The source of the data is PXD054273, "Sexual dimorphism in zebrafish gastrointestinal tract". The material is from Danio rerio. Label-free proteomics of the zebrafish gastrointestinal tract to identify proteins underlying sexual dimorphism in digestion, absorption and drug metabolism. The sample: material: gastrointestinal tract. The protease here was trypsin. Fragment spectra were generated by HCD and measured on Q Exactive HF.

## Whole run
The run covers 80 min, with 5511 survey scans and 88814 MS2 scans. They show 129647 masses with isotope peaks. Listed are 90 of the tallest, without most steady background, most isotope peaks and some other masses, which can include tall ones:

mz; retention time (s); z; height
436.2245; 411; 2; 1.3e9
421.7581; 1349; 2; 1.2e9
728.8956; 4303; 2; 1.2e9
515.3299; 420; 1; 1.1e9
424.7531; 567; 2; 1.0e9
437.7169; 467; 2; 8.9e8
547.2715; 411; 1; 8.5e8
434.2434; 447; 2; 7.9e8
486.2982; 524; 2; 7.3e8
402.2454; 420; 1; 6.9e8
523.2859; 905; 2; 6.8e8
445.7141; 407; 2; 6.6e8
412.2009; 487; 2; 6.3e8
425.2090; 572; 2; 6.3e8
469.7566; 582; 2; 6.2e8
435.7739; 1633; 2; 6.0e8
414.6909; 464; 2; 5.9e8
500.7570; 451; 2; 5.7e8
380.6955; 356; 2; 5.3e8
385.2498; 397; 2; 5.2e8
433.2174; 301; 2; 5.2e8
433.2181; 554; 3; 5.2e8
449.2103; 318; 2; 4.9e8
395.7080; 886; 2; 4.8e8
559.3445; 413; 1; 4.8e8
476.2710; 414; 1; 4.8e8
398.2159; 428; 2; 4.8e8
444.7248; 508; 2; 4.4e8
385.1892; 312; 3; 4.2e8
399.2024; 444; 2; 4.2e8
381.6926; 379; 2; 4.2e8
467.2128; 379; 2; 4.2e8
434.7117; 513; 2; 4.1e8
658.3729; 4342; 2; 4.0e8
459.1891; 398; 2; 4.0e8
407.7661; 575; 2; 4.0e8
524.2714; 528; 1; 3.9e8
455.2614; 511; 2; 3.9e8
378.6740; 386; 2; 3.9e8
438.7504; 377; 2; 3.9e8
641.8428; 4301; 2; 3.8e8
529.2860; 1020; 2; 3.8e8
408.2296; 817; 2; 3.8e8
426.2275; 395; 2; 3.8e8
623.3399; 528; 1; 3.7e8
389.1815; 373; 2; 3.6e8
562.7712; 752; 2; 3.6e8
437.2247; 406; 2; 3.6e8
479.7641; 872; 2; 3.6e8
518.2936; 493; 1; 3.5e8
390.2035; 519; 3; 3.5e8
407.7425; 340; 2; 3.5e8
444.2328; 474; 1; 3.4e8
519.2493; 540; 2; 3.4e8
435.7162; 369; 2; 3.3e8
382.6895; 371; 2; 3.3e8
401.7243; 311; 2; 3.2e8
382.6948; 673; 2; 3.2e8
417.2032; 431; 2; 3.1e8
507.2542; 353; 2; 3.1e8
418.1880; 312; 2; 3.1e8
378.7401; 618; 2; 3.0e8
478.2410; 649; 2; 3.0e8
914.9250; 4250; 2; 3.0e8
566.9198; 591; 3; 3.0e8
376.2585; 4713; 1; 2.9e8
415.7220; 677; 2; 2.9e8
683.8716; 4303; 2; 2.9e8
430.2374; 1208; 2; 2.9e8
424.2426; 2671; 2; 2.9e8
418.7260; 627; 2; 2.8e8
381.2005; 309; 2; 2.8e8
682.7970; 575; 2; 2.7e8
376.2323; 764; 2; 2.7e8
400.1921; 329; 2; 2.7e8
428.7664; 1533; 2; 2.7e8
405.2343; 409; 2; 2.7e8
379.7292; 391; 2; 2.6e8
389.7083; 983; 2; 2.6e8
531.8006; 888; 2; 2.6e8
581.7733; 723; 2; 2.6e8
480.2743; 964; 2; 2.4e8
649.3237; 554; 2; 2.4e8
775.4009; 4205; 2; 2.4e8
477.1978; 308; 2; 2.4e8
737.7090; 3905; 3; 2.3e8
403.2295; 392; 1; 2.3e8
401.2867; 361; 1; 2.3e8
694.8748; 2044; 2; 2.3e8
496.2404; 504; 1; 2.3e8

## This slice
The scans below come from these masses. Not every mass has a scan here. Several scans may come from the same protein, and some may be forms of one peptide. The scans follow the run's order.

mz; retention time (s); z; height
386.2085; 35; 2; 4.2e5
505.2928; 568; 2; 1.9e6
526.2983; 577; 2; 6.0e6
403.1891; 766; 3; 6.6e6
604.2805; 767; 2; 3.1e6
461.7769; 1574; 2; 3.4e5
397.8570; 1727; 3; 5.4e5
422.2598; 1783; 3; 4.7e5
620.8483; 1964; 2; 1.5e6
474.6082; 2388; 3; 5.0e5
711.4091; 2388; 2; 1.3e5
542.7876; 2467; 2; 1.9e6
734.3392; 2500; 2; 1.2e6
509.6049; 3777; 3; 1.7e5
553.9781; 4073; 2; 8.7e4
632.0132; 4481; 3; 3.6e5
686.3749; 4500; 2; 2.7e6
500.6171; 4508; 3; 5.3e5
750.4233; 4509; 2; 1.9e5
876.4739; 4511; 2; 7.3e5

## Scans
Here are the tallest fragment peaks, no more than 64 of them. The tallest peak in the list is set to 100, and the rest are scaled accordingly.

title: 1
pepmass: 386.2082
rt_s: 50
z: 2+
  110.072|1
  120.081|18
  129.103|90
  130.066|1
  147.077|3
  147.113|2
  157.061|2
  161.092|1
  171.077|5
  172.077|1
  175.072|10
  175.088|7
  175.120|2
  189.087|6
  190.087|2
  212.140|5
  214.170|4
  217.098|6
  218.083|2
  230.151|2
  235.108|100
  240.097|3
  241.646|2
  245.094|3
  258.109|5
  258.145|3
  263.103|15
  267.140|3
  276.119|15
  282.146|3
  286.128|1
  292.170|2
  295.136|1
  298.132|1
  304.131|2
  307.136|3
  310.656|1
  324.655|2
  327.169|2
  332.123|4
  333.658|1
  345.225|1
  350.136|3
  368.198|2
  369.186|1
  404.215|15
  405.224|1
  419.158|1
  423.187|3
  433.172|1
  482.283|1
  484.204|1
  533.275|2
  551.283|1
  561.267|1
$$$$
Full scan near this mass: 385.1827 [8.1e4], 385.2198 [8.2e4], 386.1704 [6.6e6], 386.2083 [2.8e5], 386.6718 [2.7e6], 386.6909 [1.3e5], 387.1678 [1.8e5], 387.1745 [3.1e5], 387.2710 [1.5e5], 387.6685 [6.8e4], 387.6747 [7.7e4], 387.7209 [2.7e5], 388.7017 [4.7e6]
Ions assigned: 110.07 is Imm-H, 161.09 is a2, 171.08 is b2-H2O, 175.12 is y1, 189.09 is b2, 241.65 is y4^2+, 292.17 is y5^2+, 327.17 is y6-NH3^2+, 345.23 is y3, 482.28 is y4
Peptide call: TSTHVAR
Probability: 50%
From: Si:ch73-234b20.5 (si:ch73-234b20.5, A0A8M1P6T1), if the peptide is right

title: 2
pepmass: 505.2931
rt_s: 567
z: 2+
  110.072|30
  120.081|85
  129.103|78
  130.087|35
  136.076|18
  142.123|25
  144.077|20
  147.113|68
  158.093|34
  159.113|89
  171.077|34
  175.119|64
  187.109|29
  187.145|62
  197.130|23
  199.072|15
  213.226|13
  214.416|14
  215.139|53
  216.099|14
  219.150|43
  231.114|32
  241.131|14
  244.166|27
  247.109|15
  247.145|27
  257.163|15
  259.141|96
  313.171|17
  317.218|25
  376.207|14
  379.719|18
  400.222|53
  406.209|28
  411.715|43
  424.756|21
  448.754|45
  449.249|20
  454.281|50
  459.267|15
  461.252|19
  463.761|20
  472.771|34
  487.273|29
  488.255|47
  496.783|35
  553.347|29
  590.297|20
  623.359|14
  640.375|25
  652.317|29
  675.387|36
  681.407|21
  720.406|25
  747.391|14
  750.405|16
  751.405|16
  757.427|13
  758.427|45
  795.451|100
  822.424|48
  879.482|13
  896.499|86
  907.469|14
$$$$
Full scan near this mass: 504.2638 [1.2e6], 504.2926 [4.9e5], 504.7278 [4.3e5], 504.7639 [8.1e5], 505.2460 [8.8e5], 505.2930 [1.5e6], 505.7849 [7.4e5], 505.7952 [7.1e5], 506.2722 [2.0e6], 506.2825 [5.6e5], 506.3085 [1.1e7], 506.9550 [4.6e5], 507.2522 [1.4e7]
Ions assigned: 110.07 is Imm-H, 129.10 is y1-H2O, 130.09 is y1-NH3, 147.11 is y1, 187.15 is a2, 197.13 is b2-H2O, 215.14 is b2, 317.22 is y3, 448.75 is y8^2+, 454.28 is y4, 496.78 is prec-NH3^2+, 553.35 is y5, 681.41 is y6, 795.45 is y7, 879.48 is y8-NH3, 896.50 is y8
Peptide call: ITNQVHGLK
Probability: 99%
From: 26S proteasome non-ATPase regulatory subunit 7 (psmd7, Q7ZYX7)

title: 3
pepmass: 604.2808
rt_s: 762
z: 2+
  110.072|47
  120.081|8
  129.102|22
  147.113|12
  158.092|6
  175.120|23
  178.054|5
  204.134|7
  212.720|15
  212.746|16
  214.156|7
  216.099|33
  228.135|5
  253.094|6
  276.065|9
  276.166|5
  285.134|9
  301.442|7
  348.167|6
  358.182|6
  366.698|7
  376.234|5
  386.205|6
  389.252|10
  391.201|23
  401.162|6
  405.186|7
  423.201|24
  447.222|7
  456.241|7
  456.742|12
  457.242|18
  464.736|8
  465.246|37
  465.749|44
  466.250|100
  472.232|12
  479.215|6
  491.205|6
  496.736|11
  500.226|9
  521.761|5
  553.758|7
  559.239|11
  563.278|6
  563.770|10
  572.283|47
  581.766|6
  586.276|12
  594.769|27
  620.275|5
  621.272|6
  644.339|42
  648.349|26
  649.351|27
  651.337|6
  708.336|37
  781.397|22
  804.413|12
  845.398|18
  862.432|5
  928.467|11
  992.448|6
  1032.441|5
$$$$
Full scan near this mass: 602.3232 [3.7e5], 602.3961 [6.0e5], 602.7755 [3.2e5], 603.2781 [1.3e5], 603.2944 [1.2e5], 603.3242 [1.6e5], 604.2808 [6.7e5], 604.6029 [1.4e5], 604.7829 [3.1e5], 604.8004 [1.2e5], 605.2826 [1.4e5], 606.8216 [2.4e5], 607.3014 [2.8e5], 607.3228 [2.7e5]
Ions assigned: 110.07 is Imm-H, 120.08 is Imm-F, 158.09 is y1-NH3, 175.12 is y1, 216.10 is b2, 276.17 is y2, 389.25 is y3, 391.20 is y7-CH4SO^2+, 423.20 is y7^2+, 464.74 is y8-CH4SO^2+, 472.23 is a4, 496.74 is y8^2+, 500.23 is b4, 521.76 is y9-CH4SO^2+, 553.76 is y9^2+, 572.28 is prec-CH4SO^2+, 644.34 is y6-CH4SO, 708.34 is y6, 781.40 is y7-CH4SO, 845.40 is y7, 928.47 is y8-CH4SO
Peptide call: TNFHGM(+15.99)DLTR
Probability: 99%
From: Small ribosomal subunit protein eS1 (rps3a, Q6PBY1)

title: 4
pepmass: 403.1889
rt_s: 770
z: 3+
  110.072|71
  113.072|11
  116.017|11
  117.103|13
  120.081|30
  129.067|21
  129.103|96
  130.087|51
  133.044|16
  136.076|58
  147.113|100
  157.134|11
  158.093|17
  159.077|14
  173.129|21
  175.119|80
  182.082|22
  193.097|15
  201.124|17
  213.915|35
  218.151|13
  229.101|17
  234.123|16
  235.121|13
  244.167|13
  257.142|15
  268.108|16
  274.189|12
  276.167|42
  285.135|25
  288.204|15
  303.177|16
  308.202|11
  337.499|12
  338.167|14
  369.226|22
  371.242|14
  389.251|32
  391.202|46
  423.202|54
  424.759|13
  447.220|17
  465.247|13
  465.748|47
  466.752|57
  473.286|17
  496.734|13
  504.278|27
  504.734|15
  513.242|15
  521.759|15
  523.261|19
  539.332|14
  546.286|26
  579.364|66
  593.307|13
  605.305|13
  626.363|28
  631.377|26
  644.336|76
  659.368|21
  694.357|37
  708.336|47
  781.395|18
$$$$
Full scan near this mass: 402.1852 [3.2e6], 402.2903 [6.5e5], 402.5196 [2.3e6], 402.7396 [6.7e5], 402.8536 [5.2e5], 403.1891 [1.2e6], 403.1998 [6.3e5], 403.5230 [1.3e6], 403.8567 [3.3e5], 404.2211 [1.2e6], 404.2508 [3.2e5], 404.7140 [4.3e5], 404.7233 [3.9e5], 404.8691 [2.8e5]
The same neutral mass as scan 3, at another charge and at about the same time. Shared peaks include scan 3's y1, y2, y3, y6, y7^2+ and y8^2+.
Ions assigned: 110.07 is Imm-H, 120.08 is Imm-F, 158.09 is y1-NH3, 175.12 is y1, 276.17 is y2, 371.24 is y3-H2O, 389.25 is y3, 391.20 is y7-CH4SO^2+, 423.20 is y7^2+, 496.73 is y8^2+, 504.28 is y4, 644.34 is y6-CH4SO, 708.34 is y6, 781.40 is y7-CH4SO
Peptide call: TNFHGM(+15.99)DLTR
Probability: 99%
From: Small ribosomal subunit protein eS1 (rps3a, Q6PBY1)

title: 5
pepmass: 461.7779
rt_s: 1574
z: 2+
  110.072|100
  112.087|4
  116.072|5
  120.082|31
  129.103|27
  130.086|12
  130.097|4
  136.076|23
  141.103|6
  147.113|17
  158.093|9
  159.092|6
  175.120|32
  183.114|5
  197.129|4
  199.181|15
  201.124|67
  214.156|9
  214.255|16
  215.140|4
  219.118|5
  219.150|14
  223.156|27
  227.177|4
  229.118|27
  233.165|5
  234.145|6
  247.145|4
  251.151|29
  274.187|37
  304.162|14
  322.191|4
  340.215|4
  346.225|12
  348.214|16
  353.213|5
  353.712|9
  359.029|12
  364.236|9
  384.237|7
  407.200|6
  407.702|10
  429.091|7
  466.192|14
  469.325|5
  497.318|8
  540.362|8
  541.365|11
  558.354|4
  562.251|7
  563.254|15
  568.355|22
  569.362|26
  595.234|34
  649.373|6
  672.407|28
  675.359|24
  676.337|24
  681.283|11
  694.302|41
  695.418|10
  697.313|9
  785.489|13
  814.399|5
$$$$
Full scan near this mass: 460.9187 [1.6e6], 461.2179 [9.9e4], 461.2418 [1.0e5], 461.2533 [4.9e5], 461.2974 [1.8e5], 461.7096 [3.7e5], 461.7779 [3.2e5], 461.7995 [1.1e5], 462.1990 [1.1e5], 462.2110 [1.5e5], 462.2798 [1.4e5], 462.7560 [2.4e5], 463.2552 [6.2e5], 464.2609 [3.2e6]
Ions assigned: 110.07 is Imm-H, 112.09 is Imm-R-NH3, 158.09 is y1-NH3, 175.12 is y1, 223.16 is a2, 251.15 is b2, 274.19 is y2, 346.23 is b3-H2O, 364.24 is b3, 649.37 is b6, 672.41 is y6, 785.49 is y7
Peptide call: HLLIGDVR
Probability: 75%
From: 5-phosphohydroxy-L-lysine phospho-lyase isoform X1 (phykpl, A0AB32T5A0), if the peptide is right

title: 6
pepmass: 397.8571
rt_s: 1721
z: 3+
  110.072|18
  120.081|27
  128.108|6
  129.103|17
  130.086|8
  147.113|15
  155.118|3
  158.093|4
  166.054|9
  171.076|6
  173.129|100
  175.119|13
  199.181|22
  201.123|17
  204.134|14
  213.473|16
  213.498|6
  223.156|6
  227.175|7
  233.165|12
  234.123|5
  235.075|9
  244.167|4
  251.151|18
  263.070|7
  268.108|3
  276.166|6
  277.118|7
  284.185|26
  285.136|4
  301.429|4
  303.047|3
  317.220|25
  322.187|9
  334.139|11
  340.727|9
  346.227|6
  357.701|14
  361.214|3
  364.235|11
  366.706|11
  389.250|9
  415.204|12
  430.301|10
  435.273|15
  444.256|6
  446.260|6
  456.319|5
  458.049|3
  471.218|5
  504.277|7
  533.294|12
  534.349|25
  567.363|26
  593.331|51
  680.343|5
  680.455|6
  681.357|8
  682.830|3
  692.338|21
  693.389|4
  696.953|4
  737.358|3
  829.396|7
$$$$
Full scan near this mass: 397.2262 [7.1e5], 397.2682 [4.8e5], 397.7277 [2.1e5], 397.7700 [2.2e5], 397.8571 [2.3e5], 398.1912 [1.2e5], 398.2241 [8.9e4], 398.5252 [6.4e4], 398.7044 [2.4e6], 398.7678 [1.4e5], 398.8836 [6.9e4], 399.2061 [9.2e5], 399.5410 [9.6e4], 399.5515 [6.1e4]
Against scan 4, the neutral mass is about 16.00 Da lighter. The peaks in common include that scan's y1, y2, y3 and y4. Shifted by that mass, divided by the ion's charge: that scan's y6 to 692.34, y7^2+ to 415.20.
Ions assigned: 110.07 is Imm-H, 120.08 is Imm-F, 158.09 is y1-NH3, 175.12 is y1, 276.17 is y2, 389.25 is y3, 415.20 is y7^2+, 504.28 is y4, 692.34 is y6, 829.40 is y7
Peptide call: TNFHGMDLTR
Probability: 95%
From: Small ribosomal subunit protein eS1 (rps3a, Q6PBY1)

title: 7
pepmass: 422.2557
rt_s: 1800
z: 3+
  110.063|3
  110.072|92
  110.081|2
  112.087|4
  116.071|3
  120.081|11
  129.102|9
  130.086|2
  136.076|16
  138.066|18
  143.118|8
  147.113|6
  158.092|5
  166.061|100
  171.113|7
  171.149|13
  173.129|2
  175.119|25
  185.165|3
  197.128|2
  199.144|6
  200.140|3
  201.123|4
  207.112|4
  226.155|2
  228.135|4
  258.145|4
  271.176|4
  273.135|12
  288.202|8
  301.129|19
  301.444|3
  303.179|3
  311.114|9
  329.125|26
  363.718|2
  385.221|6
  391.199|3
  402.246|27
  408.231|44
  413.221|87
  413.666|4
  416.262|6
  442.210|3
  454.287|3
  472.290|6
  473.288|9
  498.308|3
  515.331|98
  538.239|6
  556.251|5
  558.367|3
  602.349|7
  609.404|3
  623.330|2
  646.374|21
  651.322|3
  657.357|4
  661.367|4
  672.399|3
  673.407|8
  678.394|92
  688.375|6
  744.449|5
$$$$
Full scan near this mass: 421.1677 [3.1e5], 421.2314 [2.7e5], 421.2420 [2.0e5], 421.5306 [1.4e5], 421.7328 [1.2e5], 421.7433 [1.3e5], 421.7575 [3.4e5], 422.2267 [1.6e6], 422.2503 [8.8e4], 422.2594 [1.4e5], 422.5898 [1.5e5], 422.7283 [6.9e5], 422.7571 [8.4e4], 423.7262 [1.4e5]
Ions assigned: none made
Peptide call: unassigned

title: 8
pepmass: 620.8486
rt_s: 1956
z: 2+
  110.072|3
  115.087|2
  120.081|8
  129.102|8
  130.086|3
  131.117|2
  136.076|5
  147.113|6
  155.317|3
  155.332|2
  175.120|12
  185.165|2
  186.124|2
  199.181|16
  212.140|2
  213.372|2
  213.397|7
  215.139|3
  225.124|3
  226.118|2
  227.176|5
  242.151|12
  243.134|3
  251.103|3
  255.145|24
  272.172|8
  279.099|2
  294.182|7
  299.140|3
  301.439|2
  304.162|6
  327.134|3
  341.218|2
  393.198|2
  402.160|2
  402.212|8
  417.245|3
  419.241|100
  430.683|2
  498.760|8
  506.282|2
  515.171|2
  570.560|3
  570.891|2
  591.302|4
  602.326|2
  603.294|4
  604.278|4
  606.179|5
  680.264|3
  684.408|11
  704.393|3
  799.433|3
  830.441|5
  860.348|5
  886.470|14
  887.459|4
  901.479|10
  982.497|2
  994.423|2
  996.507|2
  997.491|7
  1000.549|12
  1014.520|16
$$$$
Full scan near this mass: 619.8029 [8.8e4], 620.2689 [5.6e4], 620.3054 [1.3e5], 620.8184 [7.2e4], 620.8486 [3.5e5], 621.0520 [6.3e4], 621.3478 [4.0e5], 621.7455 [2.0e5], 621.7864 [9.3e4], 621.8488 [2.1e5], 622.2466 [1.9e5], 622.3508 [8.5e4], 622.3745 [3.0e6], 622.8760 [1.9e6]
Ions assigned: 175.12 is y1, 199.18 is a2, 227.18 is b2, 304.16 is y2, 417.25 is y3, 498.76 is y9-H2O^2+, 684.41 is y6, 799.43 is y7, 886.47 is y8, 996.51 is y9-H2O, 997.49 is y9-NH3, 1014.52 is y9
Peptide call: IIQSDGPLIER
Probability: 99%
From: Solute carrier family 6 member 6b isoform X1 (slc6a6b, A0AC58IEX0)
Probably mixed in: LQVAGEITTGPR (2+, m/z 621.35): 242.15 is b2, 272.17 is y2, 341.22 is b3, 830.44 is y8, 901.48 is y9, 1000.55 is y10

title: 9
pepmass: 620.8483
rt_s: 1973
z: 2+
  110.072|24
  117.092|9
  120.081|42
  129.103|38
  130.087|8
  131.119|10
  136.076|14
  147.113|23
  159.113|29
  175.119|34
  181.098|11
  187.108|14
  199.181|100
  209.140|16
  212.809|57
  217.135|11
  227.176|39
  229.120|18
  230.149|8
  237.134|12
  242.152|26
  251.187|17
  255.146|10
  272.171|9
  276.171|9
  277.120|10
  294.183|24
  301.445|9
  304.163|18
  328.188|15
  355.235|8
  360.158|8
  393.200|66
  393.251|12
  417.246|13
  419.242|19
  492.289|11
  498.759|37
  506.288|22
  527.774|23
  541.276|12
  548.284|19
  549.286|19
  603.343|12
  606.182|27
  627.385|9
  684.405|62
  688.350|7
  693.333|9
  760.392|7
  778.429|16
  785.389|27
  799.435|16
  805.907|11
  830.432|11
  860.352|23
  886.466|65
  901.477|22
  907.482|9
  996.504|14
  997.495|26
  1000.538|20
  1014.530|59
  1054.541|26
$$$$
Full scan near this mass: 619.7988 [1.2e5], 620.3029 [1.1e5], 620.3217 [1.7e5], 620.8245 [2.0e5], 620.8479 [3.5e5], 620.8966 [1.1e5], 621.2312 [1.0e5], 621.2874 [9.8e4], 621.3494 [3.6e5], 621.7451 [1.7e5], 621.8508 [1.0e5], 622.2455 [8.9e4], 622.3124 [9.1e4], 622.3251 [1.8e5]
The same precursor as scan 8 and at about the same time. The peaks in common include scan 8's b2, y1, y2, y3, y6, y7, y8 and y9.
Ions assigned: 175.12 is y1, 199.18 is a2, 227.18 is b2, 304.16 is y2, 355.24 is b3, 417.25 is y3, 498.76 is y9-H2O^2+, 627.39 is y5, 684.41 is y6, 799.44 is y7, 886.47 is y8, 997.50 is y9-NH3, 1014.53 is y9
Peptide call: IIQSDGPLIER
Probability: 99%
From: Solute carrier family 6 member 6b isoform X1 (slc6a6b, A0AC58IEX0)

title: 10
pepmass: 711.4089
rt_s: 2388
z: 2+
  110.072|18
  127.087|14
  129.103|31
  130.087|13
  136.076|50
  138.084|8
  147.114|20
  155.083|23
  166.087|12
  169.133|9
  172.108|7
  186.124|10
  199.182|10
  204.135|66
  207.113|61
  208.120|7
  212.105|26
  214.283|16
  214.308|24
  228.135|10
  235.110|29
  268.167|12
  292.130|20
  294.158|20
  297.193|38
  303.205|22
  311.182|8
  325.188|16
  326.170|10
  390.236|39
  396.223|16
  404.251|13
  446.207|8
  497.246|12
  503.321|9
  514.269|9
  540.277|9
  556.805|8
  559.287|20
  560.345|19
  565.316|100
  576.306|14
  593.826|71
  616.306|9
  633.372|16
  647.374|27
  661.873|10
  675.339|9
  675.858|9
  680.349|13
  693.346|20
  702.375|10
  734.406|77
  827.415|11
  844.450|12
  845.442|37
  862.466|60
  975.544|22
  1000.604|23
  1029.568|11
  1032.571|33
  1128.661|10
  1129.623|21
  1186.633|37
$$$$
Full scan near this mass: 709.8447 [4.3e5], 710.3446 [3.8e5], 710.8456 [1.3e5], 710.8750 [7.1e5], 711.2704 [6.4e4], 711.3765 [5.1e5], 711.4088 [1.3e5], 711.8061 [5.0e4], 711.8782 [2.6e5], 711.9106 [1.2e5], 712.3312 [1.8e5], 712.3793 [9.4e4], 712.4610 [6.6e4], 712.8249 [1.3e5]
Ions assigned: 110.07 is Imm-H, 129.10 is a2, 130.09 is y1-NH3, 147.11 is y1, 294.16 is b3, 404.25 is y4, 503.32 is y5, 633.37 is y12^2+, 661.87 is y13^2+, 1000.60 is y10, 1128.66 is y11
Peptide call: VGHQGDIVLVSGIK
Probability: 85%
From: Nuclear pore membrane glycoprotein 210 (nup210, F1QC46)

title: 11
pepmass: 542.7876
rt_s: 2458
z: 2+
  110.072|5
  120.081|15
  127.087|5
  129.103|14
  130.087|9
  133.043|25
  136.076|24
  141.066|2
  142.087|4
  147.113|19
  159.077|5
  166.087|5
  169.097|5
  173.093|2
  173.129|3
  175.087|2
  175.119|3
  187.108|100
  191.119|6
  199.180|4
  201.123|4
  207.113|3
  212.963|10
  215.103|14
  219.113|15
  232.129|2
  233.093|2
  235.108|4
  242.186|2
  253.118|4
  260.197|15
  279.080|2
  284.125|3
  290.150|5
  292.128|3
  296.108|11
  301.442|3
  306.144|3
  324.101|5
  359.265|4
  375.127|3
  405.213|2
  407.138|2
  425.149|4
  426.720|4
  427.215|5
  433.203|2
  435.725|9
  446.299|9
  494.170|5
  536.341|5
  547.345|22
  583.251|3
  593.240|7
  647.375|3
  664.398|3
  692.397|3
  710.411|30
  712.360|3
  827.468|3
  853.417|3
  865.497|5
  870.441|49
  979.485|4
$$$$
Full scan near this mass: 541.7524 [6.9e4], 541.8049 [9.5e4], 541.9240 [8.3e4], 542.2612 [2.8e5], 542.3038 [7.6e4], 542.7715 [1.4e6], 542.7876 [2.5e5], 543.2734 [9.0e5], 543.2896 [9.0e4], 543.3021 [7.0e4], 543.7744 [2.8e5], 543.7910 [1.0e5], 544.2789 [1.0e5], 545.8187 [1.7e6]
Ions assigned: 129.10 is y1-H2O, 130.09 is y1-NH3, 136.08 is Imm-Y, 147.11 is y1, 159.08 is a2, 242.19 is y2-H2O, 260.20 is y2, 536.34 is y4, 647.38 is y5-NH3, 664.40 is y5, 827.47 is y6
Peptide call: EGAYQYIIK
Probability: 99%
From: Nuclear pore membrane glycoprotein 210 (nup210, F1QC46)

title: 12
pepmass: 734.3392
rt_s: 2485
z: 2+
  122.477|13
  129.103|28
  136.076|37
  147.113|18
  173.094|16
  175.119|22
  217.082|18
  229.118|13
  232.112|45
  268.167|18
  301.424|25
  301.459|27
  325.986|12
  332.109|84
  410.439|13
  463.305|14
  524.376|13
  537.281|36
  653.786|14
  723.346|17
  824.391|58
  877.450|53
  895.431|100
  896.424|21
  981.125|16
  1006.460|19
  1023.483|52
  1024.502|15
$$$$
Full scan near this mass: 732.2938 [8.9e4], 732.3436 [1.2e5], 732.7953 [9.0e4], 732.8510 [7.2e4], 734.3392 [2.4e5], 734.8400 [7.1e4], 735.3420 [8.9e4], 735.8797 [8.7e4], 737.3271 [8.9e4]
Ions assigned: 175.12 is y1, 217.08 is b2, 229.12 is int(DL), 332.11 is b3, 537.28 is y4, 723.35 is y6, 824.39 is y7, 895.43 is y8, 1006.46 is y9-NH3, 1023.48 is y9
Peptide call: TDDLQATADSFQR
Probability: 99%
From: Si:ch73-234b20.5 (si:ch73-234b20.5, A0A8M1P6T1)

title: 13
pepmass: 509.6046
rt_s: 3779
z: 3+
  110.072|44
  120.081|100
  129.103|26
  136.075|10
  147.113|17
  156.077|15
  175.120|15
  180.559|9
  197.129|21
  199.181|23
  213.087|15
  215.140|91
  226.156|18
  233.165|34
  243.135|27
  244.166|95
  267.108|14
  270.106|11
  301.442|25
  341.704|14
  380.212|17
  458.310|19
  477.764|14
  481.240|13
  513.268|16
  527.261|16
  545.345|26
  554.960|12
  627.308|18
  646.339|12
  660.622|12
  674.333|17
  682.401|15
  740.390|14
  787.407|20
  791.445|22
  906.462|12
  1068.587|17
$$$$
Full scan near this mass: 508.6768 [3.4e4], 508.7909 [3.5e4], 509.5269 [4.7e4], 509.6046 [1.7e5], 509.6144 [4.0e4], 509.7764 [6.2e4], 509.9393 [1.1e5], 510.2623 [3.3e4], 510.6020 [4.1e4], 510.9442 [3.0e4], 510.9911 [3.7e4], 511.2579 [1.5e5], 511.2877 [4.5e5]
Ions assigned: 110.07 is Imm-H, 120.08 is Imm-F, 129.10 is y1-H2O, 147.11 is y1, 213.09 is int(PD), 215.14 is int(LE-CO), 226.16 is y2-H2O, 233.17 is a2, 243.14 is int(LE), 244.17 is y2, 267.11 is int(EH), 513.27 is y5, 527.26 is b4, 627.31 is y6, 646.34 is a5, 674.33 is b5, 740.39 is y7, 787.41 is b6
Peptide call: FLEHFILNGPDPK
Probability: 99%
From: Selenoprotein J (selenoj, A0A8M1NUZ2)

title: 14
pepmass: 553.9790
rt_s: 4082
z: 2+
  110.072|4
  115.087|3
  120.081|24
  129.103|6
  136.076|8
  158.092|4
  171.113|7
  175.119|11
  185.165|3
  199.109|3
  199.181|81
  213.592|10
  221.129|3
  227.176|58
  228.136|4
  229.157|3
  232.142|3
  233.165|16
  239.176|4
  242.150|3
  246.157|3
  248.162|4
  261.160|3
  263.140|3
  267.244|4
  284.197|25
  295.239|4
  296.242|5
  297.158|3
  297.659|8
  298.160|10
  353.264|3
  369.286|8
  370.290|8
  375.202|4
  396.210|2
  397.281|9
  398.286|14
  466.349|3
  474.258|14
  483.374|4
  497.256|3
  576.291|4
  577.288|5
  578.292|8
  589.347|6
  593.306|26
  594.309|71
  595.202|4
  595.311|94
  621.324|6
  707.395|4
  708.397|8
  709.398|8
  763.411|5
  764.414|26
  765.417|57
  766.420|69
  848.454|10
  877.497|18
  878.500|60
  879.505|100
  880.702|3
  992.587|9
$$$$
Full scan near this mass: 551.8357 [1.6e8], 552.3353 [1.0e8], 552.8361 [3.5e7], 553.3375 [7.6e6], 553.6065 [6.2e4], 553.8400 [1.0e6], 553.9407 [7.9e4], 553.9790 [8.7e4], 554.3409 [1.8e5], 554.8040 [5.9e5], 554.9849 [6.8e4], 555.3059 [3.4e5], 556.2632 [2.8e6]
Ions assigned: none made
Peptide call: not identified

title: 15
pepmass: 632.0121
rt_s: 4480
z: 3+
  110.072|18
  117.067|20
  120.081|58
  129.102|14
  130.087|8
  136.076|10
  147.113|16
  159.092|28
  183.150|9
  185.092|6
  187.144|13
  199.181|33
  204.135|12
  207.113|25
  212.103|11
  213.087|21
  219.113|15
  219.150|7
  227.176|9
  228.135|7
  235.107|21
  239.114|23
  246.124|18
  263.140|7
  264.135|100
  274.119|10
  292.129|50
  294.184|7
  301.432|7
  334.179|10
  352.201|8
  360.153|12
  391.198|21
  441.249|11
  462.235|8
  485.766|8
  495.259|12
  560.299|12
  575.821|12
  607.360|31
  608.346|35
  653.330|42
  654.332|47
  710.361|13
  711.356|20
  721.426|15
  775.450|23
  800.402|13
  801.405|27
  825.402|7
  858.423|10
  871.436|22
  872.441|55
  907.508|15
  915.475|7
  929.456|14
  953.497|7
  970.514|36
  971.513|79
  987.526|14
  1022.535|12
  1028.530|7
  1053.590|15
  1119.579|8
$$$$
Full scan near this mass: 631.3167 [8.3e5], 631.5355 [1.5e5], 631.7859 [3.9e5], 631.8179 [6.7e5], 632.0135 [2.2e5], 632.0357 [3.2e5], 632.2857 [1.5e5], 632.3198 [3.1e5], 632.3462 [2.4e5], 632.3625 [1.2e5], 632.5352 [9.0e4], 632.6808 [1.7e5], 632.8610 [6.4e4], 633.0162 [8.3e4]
Ions assigned: 110.07 is Imm-H, 129.10 is y1-H2O, 130.09 is y1-NH3, 136.08 is Imm-Y, 147.11 is y1, 159.09 is Imm-W, 199.18 is a2, 227.18 is b2, 462.24 is int(INAY), 495.26 is y4, 560.30 is y9^2+, 607.36 is b6, 608.35 is y5, 721.43 is y6, 775.45 is b8, 907.51 is y7, 987.53 is b10, 1022.54 is y8, 1119.58 is y9
Peptide call: LLSHGVPAPDWLINAYK
Probability: 99%
From: Nuclear pore complex protein Nup160 (nup160, A0AB32TC69)

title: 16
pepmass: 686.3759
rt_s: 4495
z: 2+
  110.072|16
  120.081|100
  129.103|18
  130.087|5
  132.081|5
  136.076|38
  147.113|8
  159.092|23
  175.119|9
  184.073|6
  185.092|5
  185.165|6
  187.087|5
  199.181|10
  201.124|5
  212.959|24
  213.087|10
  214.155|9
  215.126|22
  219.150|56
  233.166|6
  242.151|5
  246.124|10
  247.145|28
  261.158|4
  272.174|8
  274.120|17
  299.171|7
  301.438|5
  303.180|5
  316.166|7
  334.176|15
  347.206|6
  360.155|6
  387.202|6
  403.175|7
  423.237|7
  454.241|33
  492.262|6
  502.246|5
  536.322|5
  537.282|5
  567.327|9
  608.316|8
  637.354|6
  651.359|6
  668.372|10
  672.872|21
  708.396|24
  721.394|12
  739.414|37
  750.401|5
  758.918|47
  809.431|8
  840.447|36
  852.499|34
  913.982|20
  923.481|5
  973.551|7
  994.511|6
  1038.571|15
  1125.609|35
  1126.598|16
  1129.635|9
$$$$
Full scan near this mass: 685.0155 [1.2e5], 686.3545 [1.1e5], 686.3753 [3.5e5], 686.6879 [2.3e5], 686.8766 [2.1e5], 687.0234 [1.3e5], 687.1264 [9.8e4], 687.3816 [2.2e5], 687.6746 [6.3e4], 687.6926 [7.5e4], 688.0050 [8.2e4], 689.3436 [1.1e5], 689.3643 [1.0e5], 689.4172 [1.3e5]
Ions assigned: 110.07 is Imm-H, 120.08 is Imm-F, 159.09 is Imm-W, 219.15 is a2, 242.15 is y3-H2O, 246.12 is int(SW-CO), 247.15 is b2, 274.12 is int(SW), 299.17 is y4-H2O, 316.17 is b3-H2O, 334.18 is b3, 387.20 is int(SWL), 423.24 is int(ATLH), 454.24 is y5, 502.25 is b4-H2O, 567.33 is y6, 668.37 is y7, 721.39 is y8-H2O, 739.41 is y8, 852.50 is y9, 1038.57 is y10, 1125.61 is y11
Peptide call: VFSWLATLHGGAI
Probability: 99%
From: Cytochrome c oxidase subunit 1 (mt-co1, Q9MIY8)

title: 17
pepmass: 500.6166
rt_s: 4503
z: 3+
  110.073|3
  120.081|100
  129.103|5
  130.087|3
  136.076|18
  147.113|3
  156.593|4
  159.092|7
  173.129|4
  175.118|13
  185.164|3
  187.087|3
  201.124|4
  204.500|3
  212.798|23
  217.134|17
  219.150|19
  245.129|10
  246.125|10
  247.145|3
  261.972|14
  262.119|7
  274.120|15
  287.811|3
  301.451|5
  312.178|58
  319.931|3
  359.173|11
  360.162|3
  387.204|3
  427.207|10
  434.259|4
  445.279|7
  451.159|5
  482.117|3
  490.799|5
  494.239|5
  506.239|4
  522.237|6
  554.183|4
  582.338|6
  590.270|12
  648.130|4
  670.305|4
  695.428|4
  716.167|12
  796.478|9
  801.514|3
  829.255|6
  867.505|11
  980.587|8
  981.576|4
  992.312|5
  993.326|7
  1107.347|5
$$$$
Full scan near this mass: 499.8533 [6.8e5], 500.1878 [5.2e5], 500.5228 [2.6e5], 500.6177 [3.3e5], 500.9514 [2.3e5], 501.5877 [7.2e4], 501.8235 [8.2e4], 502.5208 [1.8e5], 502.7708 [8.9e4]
Against scan 16, this peptide measures about 128.09 Da heavier. The peaks in common include scan 16's b2. Moved by the same mass: that scan's y5 to 582.34 (y6 here), y6 to 695.43 (y7 here), y7 to 796.48 (y8 here), y8 to 867.51 (y9 here), y9 to 980.59 (y10 here).
Ions assigned: 110.07 is Imm-H, 120.08 is Imm-F, 129.10 is y1-H2O, 130.09 is y1-NH3, 147.11 is y1, 159.09 is Imm-W, 219.15 is a2, 247.15 is b2, 387.20 is int(SWL), 434.26 is y9^2+, 445.28 is y5, 490.80 is y10^2+, 582.34 is y6, 695.43 is y7, 796.48 is y8, 867.51 is y9, 980.59 is y10
Peptide call: VFSWLATLHGGAIK
Probability: 99%
From: Cytochrome c oxidase subunit 1 (mt-co1, Q9MIY8)

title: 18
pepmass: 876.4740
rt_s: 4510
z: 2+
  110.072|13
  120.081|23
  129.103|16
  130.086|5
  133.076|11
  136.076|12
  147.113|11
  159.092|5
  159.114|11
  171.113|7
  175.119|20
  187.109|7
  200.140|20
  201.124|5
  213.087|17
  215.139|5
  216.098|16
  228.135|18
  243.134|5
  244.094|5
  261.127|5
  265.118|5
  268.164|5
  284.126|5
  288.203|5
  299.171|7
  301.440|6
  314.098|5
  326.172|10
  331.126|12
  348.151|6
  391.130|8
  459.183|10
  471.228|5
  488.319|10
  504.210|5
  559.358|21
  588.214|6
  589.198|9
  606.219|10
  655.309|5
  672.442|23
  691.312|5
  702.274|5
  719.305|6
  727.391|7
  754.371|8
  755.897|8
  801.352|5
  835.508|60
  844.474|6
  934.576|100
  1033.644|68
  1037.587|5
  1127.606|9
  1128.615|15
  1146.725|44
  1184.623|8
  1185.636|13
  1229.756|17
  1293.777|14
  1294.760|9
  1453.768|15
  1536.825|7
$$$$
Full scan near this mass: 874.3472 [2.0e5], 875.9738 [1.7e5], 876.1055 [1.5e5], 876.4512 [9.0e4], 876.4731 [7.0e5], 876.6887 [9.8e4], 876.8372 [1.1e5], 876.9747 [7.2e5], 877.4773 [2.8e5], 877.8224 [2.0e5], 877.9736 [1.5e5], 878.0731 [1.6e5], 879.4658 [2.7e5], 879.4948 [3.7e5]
Ions assigned: 136.08 is Imm-Y, 175.12 is y1, 201.12 is int(SL), 216.10 is b2, 244.09 is int(DQ), 261.13 is int(M(+15.99)L), 288.20 is y2, 314.10 is b3-NH3, 331.13 is b3, 391.13 is int(DQM(+15.99)), 459.18 is b4, 488.32 is y4, 504.21 is int(DQM(+15.99)L), 559.36 is y5, 588.21 is b5-H2O, 589.20 is b5-NH3, 606.22 is b5, 655.31 is b6-CH4SO, 672.44 is y6, 691.31 is a6, 702.27 is b6-NH3, 719.31 is b6, 754.37 is b7-CH4SO, 801.35 is b7-NH3, 835.51 is y7, 844.47 is prec-CH4SO^2+, 934.58 is y8, 1033.64 is y9, 1146.73 is y10, 1293.78 is y11
Peptide call: TNDQM(+15.99)LVVYLASLIR
Probability: 99%
From: 26S proteasome non-ATPase regulatory subunit 7 (psmd7, Q7ZYX7)

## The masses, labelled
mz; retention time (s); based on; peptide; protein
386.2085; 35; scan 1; TSTHVAR (uncertain); si:ch73-234b20.5, if the peptide is right
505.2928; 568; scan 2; ITNQVHGLK; psmd7
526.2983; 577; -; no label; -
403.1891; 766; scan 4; TNFHGM(+15.99)DLTR; rps3a
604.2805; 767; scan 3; TNFHGM(+15.99)DLTR; rps3a
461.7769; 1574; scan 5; HLLIGDVR (uncertain); phykpl, if the peptide is right
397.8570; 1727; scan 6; TNFHGMDLTR; rps3a
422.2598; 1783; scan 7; no label; -
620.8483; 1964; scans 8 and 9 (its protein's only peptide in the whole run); IIQSDGPLIER; slc6a6b (rests on one peptide)
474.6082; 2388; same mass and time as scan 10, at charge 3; VGHQGDIVLVSGIK; nup210
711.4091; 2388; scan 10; VGHQGDIVLVSGIK; nup210
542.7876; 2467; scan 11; EGAYQYIIK; nup210
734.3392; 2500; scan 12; TDDLQATADSFQR; si:ch73-234b20.5
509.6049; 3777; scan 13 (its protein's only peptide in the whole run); FLEHFILNGPDPK; selenoj (rests on one peptide)
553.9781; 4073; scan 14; no label; -
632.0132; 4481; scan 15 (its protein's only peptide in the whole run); LLSHGVPAPDWLINAYK; nup160 (rests on one peptide)
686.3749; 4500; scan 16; VFSWLATLHGGAI; mt-co1
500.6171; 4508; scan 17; VFSWLATLHGGAIK; mt-co1
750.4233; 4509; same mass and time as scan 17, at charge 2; VFSWLATLHGGAIK; mt-co1
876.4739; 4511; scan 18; TNDQM(+15.99)LVVYLASLIR; psmd7

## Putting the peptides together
- Scans 2 and 18: 2 peptides of 26S proteasome non-ATPase regulatory subunit 7 (psmd7, Q7ZYX7). These scans cover residues 191-199 and 253-267 of its 327 residues.
- Scans 10 and 11: 2 peptides of Nuclear pore membrane glycoprotein 210 (nup210, F1QC46). These scans cover residues 194-207 and 464-472 of its 1873 residues.
- Scans 16 and 17: 2 peptides of Cytochrome c oxidase subunit 1 (mt-co1, Q9MIY8). These scans cover residues 320-333 of its 516 residues.